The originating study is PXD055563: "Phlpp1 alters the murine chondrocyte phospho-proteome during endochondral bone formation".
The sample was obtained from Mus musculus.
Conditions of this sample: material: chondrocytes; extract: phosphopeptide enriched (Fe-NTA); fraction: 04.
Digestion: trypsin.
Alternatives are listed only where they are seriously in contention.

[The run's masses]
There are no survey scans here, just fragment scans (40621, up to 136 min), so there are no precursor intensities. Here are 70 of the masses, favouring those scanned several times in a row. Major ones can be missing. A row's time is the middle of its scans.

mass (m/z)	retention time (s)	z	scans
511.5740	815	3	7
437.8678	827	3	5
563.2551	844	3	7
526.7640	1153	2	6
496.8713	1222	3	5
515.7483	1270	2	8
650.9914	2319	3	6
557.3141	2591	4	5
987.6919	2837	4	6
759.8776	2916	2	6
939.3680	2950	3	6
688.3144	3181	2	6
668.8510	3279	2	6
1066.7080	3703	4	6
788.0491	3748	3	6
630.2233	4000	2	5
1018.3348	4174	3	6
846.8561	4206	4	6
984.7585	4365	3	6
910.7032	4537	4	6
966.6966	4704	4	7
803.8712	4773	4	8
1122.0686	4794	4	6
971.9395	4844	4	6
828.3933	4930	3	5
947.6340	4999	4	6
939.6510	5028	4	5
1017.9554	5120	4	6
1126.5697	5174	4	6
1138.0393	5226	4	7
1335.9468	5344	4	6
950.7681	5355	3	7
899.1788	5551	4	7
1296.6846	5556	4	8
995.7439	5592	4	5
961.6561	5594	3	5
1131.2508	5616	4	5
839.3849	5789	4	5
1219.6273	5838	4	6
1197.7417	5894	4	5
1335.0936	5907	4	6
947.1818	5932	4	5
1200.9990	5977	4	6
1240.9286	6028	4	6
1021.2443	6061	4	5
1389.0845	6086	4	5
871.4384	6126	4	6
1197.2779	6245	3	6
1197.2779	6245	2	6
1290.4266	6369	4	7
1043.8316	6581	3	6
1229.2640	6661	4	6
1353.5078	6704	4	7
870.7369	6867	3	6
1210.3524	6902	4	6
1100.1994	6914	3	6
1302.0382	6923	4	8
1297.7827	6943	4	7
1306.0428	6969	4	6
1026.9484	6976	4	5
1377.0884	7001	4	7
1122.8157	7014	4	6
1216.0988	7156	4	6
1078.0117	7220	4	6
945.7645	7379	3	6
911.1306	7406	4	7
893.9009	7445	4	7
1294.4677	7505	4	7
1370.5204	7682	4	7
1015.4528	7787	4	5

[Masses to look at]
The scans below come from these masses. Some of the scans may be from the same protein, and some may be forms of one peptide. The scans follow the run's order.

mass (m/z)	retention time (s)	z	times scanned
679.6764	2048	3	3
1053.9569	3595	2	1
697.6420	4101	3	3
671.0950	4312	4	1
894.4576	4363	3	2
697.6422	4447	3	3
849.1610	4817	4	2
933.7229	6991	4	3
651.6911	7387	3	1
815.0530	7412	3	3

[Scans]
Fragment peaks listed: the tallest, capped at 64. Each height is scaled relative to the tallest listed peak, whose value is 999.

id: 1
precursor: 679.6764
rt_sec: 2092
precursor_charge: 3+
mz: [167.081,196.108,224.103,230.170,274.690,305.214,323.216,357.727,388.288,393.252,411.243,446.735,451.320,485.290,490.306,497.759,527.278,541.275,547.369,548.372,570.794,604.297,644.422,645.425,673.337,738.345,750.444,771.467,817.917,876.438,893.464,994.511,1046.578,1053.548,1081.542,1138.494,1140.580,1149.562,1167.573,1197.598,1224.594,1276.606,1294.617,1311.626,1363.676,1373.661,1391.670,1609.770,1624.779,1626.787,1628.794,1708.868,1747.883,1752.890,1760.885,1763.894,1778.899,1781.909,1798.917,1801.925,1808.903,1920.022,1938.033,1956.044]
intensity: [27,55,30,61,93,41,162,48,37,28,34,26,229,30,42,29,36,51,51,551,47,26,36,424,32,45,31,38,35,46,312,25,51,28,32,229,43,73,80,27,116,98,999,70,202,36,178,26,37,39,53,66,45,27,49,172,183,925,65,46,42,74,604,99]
Proposed sequence: (+304.21)-RTSEDTSSGS(+79.97)PPK(+304.21) [moderate, 70%]; (+304.21)-RTSEDTSS(+79.97)GSPPK(+304.21) [very low, 30%]
The fragments leave the site open.
Matched peaks (best match): 274.690: y2++, 305.214: whole tag, 323.216: y3++, 357.727: y4-H3PO4++, 451.320: y1, 497.759: b6++, 541.275: b7++, 548.372: y2, 604.297: b9-H2O++, 645.425: y3, 771.467: y5-H3PO4, 876.438: b5-NH3, 893.464: b5, 994.511: b6, 1046.578: y8-H3PO4, 1053.548: a7, 1081.542: b7, 1294.617: b10-H3PO4, 1391.670: b11-H3PO4

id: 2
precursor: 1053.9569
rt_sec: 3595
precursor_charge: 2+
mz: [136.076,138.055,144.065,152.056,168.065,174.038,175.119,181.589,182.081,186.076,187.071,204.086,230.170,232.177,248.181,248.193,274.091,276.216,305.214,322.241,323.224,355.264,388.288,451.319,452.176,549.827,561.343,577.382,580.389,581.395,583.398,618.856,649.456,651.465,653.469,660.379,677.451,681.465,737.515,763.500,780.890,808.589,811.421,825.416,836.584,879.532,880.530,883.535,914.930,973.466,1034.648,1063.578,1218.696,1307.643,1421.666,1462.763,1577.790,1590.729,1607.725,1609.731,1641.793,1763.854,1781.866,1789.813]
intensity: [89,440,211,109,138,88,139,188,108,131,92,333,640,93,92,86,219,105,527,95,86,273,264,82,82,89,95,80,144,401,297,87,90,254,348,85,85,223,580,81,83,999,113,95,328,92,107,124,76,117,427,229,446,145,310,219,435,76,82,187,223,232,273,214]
Proposed sequence: (+304.21)-K(+304.21)VM(+15.99)DS(+79.97)DEDDADY [moderate, 65%]; (+304.21)-K(+304.21)VM(+15.99)DSDEDDADY(+79.97) [very low, 20%]
The fragments leave the site open.
Matched peaks (best match): 136.076: immonium Y, 182.081: y1, 305.214: whole tag, 737.515: b1, 808.589: a2, 836.584: b2, 1034.648: b4-CH4SO, 1607.725: b8-NH3, 1641.793: b9-H3PO4

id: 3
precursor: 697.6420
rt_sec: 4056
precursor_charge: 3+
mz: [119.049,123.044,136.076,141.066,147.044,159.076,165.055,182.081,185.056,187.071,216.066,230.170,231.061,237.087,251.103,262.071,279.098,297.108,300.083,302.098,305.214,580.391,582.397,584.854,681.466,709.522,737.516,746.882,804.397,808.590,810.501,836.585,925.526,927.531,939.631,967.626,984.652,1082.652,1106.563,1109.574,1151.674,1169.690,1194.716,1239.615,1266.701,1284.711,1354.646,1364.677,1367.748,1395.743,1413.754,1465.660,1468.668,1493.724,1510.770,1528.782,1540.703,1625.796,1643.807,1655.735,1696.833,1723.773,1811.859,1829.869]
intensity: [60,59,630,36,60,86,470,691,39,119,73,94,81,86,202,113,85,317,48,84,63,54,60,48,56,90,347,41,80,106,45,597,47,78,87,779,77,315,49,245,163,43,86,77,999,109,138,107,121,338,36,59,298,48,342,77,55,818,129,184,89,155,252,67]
Proposed sequence: (+304.21)-K(+304.21)VMDS(+79.97)DEDDADY [very high, 99%]
Matched peaks: 136.076: immonium Y, 159.076: internal-DA-CO, 182.081: y1, 187.071: internal-DA, 231.061: internal-DD, 279.098: y2-H2O, 297.108: y2, 302.098: internal-DDA, 305.214: whole tag, 709.522: a1, 737.516: b1, 808.590: a2, 836.585: b2, 939.631: a3, 967.626: b3, 1082.652: b4, 1151.674: b5-H3PO4, 1266.701: b6-H3PO4, 1364.677: b6, 1395.743: b7-H3PO4, 1493.724: b7, 1510.770: b8-H3PO4, 1625.796: b9-H3PO4, 1696.833: b10-H3PO4, 1723.773: b9, 1811.859: b11-H3PO4

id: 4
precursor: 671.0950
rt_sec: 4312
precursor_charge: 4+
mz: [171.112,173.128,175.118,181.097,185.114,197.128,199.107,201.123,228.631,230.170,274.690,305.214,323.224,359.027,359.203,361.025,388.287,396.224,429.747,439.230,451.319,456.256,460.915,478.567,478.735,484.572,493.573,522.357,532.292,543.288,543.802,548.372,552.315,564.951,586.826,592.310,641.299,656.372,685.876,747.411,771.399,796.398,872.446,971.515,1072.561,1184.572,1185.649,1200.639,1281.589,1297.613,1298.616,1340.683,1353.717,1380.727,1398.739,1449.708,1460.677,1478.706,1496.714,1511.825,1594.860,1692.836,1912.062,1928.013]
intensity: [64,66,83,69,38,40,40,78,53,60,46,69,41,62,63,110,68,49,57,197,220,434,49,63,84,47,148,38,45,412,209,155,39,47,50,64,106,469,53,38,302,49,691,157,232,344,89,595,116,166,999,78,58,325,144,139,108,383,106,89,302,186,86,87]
Proposed sequence: (+304.21)-RRGS(+79.97)DIDNPTLTVTDISPPSR [very high, 99%]
Matched peaks: 171.112: internal-PT-CO, 173.128: internal-TV-CO, 175.118: y1, 181.097: internal-PT-H2O, 199.107: internal-PT, 201.123: internal-TV, 228.631: y4++, 305.214: whole tag, 359.203: y3, 429.747: b5-H3PO4++, 439.230: y4-NH3, 456.256: y4, 478.735: b5++, 543.288: y5, 543.802: b7-H3PO4++, 641.299: b8-NH3++, 656.372: y6, 771.399: y7, 796.398: b11-H2O++, 872.446: y8, 971.515: y9, 1072.561: y10, 1184.572: b7, 1185.649: y11, 1200.639: b8-H3PO4, 1281.589: b8-NH3, 1298.616: b8, 1398.739: b10-H3PO4, 1478.706: b10-H2O, 1496.714: b10, 1511.825: b11-H3PO4, 1692.836: b12-H2O, 1928.013: b15-H3PO4

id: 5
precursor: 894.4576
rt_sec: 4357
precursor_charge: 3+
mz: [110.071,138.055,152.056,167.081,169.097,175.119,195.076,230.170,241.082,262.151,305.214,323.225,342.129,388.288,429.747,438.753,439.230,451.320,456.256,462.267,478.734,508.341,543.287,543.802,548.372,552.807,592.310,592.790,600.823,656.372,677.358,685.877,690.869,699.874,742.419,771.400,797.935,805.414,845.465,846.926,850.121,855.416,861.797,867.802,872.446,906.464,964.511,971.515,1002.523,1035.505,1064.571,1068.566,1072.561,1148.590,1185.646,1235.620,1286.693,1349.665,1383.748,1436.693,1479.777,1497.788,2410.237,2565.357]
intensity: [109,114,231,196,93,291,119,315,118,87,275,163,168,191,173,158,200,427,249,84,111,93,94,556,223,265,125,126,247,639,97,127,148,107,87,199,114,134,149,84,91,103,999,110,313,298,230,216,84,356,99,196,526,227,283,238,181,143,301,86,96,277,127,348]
The same neutral mass as scan 4, in a different charge state. Recurring here: scan 4's y4, y5, y6, y7, y8, y9, y10 and y11.
Proposed sequence: (+304.21)-RRGS(+79.97)DIDNPTLTVTDISPPSR [very high, 99%]
Matched peaks: 175.119: y1, 262.151: y2, 305.214: whole tag, 429.747: b5-H3PO4++, 439.230: y4-NH3, 456.256: y4, 478.734: b5++, 543.287: y5, 543.802: b7-H3PO4++, 592.790: b7++, 600.823: b8-H3PO4++, 656.372: y6, 699.874: b10-H3PO4++, 771.400: y7, 846.926: b12-H2O++, 855.416: y8-NH3, 861.797: parent-H3PO4+++, 872.446: y8, 964.511: b15-H3PO4++, 971.515: y9, 1064.571: b17-H3PO4++, 1072.561: y10, 1185.646: y11, 1286.693: y12, 1383.748: y13, 1479.777: y14-H2O, 1497.788: y14

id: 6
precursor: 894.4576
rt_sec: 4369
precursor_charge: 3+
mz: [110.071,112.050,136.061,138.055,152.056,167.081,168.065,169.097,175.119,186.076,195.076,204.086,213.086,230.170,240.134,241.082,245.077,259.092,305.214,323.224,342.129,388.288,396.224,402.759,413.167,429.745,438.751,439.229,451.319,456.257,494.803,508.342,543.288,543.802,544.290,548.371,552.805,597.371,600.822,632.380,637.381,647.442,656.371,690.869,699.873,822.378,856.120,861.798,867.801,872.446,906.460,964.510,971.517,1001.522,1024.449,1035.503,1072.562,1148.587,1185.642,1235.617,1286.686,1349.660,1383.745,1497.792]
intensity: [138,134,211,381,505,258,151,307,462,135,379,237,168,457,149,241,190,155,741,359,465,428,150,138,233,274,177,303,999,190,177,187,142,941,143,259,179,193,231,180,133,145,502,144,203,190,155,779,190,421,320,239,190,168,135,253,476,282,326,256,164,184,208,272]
Same precursor as scan 5 and at about the same time. Shared peaks include scan 5's y6, y8, y9, y10, y11, y12, y13 and y14.
Proposed sequence: (+304.21)-RRGS(+79.97)DIDNPTLTVTDISPPSR [very high, 99%]
Matched peaks: 175.119: y1, 305.214: whole tag, 429.745: b5-H3PO4++, 439.229: y4-NH3, 456.257: y4, 543.288: y5, 543.802: b7-H3PO4++, 600.822: b8-H3PO4++, 656.371: y6, 699.873: b10-H3PO4++, 861.798: parent-H3PO4+++, 872.446: y8, 964.510: b15-H3PO4++, 971.517: y9, 1072.562: y10, 1185.642: y11, 1286.686: y12, 1383.745: y13, 1497.792: y14

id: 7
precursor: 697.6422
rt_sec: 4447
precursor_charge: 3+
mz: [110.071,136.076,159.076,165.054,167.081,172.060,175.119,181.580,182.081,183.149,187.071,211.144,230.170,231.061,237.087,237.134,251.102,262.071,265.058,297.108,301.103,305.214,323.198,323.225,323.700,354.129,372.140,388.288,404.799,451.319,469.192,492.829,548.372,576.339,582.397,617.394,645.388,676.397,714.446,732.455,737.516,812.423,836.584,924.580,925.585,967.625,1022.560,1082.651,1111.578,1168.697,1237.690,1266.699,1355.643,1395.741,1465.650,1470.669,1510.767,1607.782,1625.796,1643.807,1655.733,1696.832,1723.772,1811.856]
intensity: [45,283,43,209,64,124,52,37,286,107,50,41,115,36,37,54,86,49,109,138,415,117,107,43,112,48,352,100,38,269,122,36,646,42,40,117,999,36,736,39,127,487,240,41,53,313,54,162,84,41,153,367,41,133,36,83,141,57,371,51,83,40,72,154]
The same precursor as scan 3, but 7 min later. Recurring here: scan 3's b1, b2, b3, b4, b9, y1 and y2.
Proposed sequence: (+304.21)-K(+304.21)VMDS(+79.97)DEDDADY [very high, 99%]
Matched peaks: 136.076: immonium Y, 182.081: y1, 297.108: y2, 305.214: whole tag, 576.339: b5-H3PO4++, 737.516: b1, 836.584: b2, 967.625: b3, 1082.651: b4, 1266.699: b6-H3PO4, 1395.741: b7-H3PO4, 1510.767: b8-H3PO4, 1625.796: b9-H3PO4, 1696.832: b10-H3PO4, 1723.772: b9, 1811.856: b11-H3PO4

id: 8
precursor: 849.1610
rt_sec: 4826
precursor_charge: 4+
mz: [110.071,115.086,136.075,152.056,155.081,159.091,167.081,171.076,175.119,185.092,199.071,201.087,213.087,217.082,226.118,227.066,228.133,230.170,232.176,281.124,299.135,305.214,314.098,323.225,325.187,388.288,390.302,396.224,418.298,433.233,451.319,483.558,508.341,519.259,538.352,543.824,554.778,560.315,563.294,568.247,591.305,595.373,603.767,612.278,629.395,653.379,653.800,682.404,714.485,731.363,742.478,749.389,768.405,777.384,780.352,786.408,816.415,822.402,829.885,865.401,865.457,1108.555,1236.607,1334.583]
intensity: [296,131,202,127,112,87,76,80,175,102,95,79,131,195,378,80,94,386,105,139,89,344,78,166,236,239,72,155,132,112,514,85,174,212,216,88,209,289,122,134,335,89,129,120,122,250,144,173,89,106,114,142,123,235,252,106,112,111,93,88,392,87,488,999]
Proposed sequence: (+304.21)-WS(+79.97)PEHNAQPQVALSTEAPSNPDDSK(+304.21) [very high, 99%]
Matched peaks: 110.071: immonium H, 159.091: immonium W, 167.081: internal-PS-H2O, 185.092: internal-PS, 201.087: internal-EA, 213.087: internal-PD, 226.118: internal-QP, 228.133: internal-QV, 281.124: internal-PSN-H2O, 299.135: internal-PSN, 305.214: whole tag, 325.187: internal-PQV, 396.224: internal-PQVA, 433.233: y5++, 451.319: y1, 519.259: b6-H3PO4++, 538.352: y2, 554.778: b7-H3PO4++, 560.315: b2-H3PO4, 568.247: b6++, 603.767: b7++, 653.379: y3, 731.363: b10-H3PO4++, 768.405: y4, 780.352: b10++, 786.408: b4-H3PO4, 816.415: b12-H3PO4++, 829.885: b11++, 865.401: b12++, 865.457: y5, 1108.555: b7-H3PO4, 1236.607: b8-H3PO4, 1334.583: b8

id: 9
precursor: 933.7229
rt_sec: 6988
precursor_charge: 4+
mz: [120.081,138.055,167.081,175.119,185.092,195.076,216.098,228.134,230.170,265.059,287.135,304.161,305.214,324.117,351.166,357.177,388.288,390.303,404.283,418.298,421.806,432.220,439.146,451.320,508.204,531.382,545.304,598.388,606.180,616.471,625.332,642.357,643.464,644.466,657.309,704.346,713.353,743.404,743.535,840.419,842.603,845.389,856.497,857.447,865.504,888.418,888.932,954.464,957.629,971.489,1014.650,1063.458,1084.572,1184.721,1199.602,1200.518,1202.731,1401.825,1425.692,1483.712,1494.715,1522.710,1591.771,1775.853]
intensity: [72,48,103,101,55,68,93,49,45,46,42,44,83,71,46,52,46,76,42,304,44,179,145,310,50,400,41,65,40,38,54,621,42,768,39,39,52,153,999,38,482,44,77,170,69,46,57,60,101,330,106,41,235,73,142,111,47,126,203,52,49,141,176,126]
Proposed sequence: (+304.21)-ILLVVN(+0.98)GSTQATNLEPSPS(+79.97)PEDLNNTPLGAER [high, 90%]
Matched peaks: 167.081: internal-PS-H2O, 175.119: y1, 185.092: internal-PS, 216.098: internal-TN, 228.134: internal-NL, 265.059: internal-PS(+79.97), 287.135: y2-NH3, 304.161: y2, 305.214: whole tag, 357.177: internal-NLE, 390.303: a1, 418.298: b1, 432.220: y4, 531.382: b2, 545.304: y5, 606.180: internal-PS(+79.97)PED, 616.471: a3, 625.332: y6-NH3, 642.357: y6, 644.466: b3, 704.346: y13-H2O++, 713.353: y13++, 743.404: y7, 743.535: b4, 840.419: y8-NH3, 842.603: b5, 857.447: y8, 954.464: y9-NH3, 957.629: b6, 971.489: y9, 1014.650: b7, 1084.572: y10, 1184.721: b9-H2O, 1199.602: y11, 1202.731: b9, 1401.825: b11, 1425.692: y13, 1494.715: y14-H3PO4, 1591.771: y15-H3PO4, 1775.853: y17-H3PO4

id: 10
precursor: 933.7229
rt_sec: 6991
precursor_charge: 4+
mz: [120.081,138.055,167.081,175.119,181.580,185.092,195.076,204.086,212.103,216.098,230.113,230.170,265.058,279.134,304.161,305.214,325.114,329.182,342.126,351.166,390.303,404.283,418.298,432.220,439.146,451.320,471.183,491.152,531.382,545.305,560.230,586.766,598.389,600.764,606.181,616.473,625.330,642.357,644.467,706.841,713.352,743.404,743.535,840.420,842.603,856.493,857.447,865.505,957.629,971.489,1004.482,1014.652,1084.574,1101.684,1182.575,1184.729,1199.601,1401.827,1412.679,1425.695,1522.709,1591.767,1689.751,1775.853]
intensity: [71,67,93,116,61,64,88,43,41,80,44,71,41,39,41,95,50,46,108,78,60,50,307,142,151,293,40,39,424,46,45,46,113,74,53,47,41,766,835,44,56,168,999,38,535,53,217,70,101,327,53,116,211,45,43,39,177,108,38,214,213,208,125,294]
The same precursor as scan 9 and at about the same time. The peaks in common include that scan's y6, y7, y8, y9, y10, y11, y13 and y13++.
Proposed sequence: (+304.21)-ILLVVN(+0.98)GSTQATNLEPSPS(+79.97)PEDLNNTPLGAER [high, 90%]
Matched peaks: 167.081: internal-PS-H2O, 175.119: y1, 185.092: internal-PS, 212.103: internal-TQ-H2O, 216.098: internal-TN, 230.113: internal-TQ, 265.058: internal-PS(+79.97), 304.161: y2, 305.214: whole tag, 329.182: internal-TNL, 390.303: a1, 418.298: b1, 432.220: y4, 491.152: internal-PS(+79.97)PE, 531.382: b2, 545.305: y5, 606.181: internal-PS(+79.97)PED, 616.473: a3, 625.330: y6-NH3, 642.357: y6, 644.467: b3, 713.352: y13++, 743.404: y7, 743.535: b4, 840.420: y8-NH3, 842.603: b5, 857.447: y8, 957.629: b6, 971.489: y9, 1014.652: b7, 1084.574: y10, 1101.684: b8, 1182.575: y11-NH3, 1184.729: b9-H2O, 1199.601: y11, 1401.827: b11, 1425.695: y13, 1591.767: y15-H3PO4, 1689.751: y15, 1775.853: y17-H3PO4

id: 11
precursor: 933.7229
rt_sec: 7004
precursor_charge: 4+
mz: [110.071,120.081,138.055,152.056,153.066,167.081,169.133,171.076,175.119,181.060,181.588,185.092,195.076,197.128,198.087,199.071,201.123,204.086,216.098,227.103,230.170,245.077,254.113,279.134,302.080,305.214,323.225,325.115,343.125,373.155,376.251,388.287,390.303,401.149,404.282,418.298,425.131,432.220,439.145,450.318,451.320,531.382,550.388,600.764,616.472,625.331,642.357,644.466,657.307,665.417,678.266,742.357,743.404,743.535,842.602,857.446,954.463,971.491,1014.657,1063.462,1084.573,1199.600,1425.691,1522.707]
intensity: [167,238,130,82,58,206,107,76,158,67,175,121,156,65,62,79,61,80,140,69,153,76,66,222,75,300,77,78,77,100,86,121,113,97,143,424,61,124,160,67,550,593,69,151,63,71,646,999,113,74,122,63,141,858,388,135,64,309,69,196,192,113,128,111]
Same precursor as scan 9 and at about the same time. A modification may sit on another residue here, which would move the fragments between the two sites. The peaks in common include that scan's y4, y6, y7, y8, y9, y10, y11 and y13.
Proposed sequence: (+304.21)-ILLVVN(+0.98)GSTQAT(+79.97)NLEPSPSPEDLNNTPLGAER [moderate, 80%]
Matched peaks: 167.081: internal-PS-H2O, 175.119: y1, 185.092: internal-PS, 198.087: internal-NT-H2O, 216.098: internal-NT, 227.103: internal-EP, 245.077: internal-ED, 305.214: whole tag, 390.303: a1, 418.298: b1, 432.220: y4, 531.382: b2, 616.472: a3, 625.331: y6-NH3, 642.357: y6, 644.466: b3, 743.404: y7, 743.535: b4, 842.602: b5, 857.446: y8, 954.463: y9-NH3, 971.491: y9, 1014.657: b7, 1084.573: y10, 1199.600: y11, 1425.691: y13

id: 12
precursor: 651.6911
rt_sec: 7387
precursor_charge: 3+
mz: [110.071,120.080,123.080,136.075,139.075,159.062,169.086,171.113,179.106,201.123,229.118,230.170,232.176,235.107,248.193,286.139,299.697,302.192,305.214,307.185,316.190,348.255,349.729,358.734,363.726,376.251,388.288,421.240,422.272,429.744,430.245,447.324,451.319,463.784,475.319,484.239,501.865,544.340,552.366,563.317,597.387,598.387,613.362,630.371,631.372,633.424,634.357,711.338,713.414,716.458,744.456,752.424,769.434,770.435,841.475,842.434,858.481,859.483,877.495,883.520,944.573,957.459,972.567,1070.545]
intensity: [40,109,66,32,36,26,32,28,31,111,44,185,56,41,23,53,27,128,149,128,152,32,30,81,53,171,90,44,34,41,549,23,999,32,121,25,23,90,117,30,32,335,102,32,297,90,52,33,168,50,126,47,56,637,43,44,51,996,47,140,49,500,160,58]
Proposed sequence: (+304.21)-AVS(+79.97)SLDILGDFK(+304.21) [moderate, 80%]; (+304.21)-AVSS(+79.97)LDILGDFK(+304.21) [very low, 15%]
The fragments leave the site open.
Matched peaks (best match): 120.080: immonium F, 171.113: internal-LG, 201.123: internal-SL, 229.118: internal-LD, 286.139: internal-LGD, 299.697: y2++, 305.214: whole tag, 348.255: a1, 376.251: b1, 447.324: a2, 451.319: y1, 475.319: b2, 544.340: b3-H3PO4, 598.387: y2, 631.372: b4-H3PO4, 711.338: b4-H2O, 713.414: y3, 744.456: b5-H3PO4, 752.424: y4-H2O, 770.435: y4, 842.434: b5, 859.483: b6-H3PO4, 883.520: y5, 957.459: b6, 972.567: b7-H3PO4, 1070.545: b7

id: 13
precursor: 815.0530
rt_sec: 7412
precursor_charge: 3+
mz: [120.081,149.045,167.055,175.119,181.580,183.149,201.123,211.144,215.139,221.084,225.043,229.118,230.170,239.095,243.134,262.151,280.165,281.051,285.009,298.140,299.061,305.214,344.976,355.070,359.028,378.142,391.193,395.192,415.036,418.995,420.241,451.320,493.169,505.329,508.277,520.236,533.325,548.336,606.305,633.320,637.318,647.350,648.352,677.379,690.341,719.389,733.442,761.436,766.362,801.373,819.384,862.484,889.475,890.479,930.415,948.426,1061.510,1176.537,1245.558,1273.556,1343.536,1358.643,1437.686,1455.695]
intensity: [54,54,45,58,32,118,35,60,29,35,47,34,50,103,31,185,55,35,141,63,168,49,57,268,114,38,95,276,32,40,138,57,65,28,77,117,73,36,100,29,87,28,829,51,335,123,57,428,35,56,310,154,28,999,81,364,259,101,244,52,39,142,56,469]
Proposed sequence: (+304.21)-DLDLEPLS(+79.97)DLEEGLEESR [very high, 99%]
Matched peaks: 175.119: y1, 183.149: internal-PL-CO, 201.123: internal-LD-CO, 211.144: internal-PL, 215.139: internal-LE-CO, 229.118: internal-LD, 243.134: internal-LE, 262.151: y2, 305.214: whole tag, 378.142: internal-PLS(+79.97), 391.193: y3, 420.241: b1, 493.169: internal-PLS(+79.97)D, 505.329: a2, 520.236: y4, 533.325: b2, 633.320: y5, 648.352: b3, 690.341: y6, 733.442: a4, 761.436: b4, 801.373: y7-H2O, 819.384: y7, 862.484: a5, 890.479: b5, 930.415: y8-H2O, 948.426: y8, 1061.510: y9, 1176.537: y10, 1245.558: y11-H3PO4, 1343.536: y11, 1358.643: y12-H3PO4, 1455.695: y13-H3PO4

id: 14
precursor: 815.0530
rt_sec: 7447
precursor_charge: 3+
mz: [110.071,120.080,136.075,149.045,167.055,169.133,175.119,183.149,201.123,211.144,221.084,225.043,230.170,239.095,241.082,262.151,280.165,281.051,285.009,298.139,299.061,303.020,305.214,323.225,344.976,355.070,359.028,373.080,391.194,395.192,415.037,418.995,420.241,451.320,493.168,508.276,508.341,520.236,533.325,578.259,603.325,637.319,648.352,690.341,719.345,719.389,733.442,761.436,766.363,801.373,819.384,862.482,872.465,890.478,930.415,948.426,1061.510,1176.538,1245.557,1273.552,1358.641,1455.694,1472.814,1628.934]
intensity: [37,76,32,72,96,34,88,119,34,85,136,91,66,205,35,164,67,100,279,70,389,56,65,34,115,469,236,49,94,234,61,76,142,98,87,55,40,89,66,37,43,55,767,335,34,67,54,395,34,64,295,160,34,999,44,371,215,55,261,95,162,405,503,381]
The same precursor as scan 13. Recurring here: scan 13's y2, y3, y4, y6, y7, y8, y9 and y10.
Proposed sequence: (+304.21)-DLDLEPLS(+79.97)DLEEGLEESR [very high, 99%]
Matched peaks: 175.119: y1, 183.149: internal-PL-CO, 211.144: internal-PL, 262.151: y2, 305.214: whole tag, 391.194: y3, 420.241: b1, 493.168: internal-PLS(+79.97)D, 520.236: y4, 533.325: b2, 648.352: b3, 690.341: y6, 733.442: a4, 761.436: b4, 801.373: y7-H2O, 819.384: y7, 862.482: a5, 872.465: b5-H2O, 890.478: b5, 930.415: y8-H2O, 948.426: y8, 1061.510: y9, 1176.538: y10, 1245.557: y11-H3PO4, 1358.641: y12-H3PO4, 1455.694: y13-H3PO4

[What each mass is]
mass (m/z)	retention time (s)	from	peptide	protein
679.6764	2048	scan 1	(+304.21)-RTSEDTSSGS(+79.97)PPK(+304.21) (site uncertain)	Api5
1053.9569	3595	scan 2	(+304.21)-K(+304.21)VM(+15.99)DS(+79.97)DEDDADY (site uncertain)	Pdcd5
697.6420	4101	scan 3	(+304.21)-K(+304.21)VMDS(+79.97)DEDDADY	Pdcd5
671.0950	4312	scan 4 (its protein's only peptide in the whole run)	(+304.21)-RRGS(+79.97)DIDNPTLTVTDISPPSR	Map3k2 (rests on one peptide)
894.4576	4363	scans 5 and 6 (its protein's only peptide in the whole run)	(+304.21)-RRGS(+79.97)DIDNPTLTVTDISPPSR	Map3k2 (rests on one peptide)
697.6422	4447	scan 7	(+304.21)-K(+304.21)VMDS(+79.97)DEDDADY	Pdcd5
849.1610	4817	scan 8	(+304.21)-WS(+79.97)PEHNAQPQVALSTEAPSNPDDSK(+304.21)	Shroom4
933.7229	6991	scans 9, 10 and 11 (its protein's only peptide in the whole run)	(+304.21)-ILLVVN(+0.98)GSTQATNLEPSPS(+79.97)PEDLNNTPLGAER	Map3k2 (rests on one peptide)
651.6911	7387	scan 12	(+304.21)-AVS(+79.97)SLDILGDFK(+304.21) (site uncertain)	Shroom4
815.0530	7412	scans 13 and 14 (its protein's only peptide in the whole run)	(+304.21)-DLDLEPLS(+79.97)DLEEGLEESR	Kdm5a (rests on one peptide)

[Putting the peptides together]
- Scans 4, 5, 6, 9 and 10: 2 peptides of Mitogen-activated protein kinase kinase kinase 2 (Map3k2, Q61083). These scans cover residues 117-148 and 328-348 of its 619 residues. Scan 11 may belong here too.
- Scans 8 and 12: 2 peptides of Protein Shroom4 (Shroom4, Q1W617). These scans cover residues 721-745 and 1008-1019 of its 1475 residues.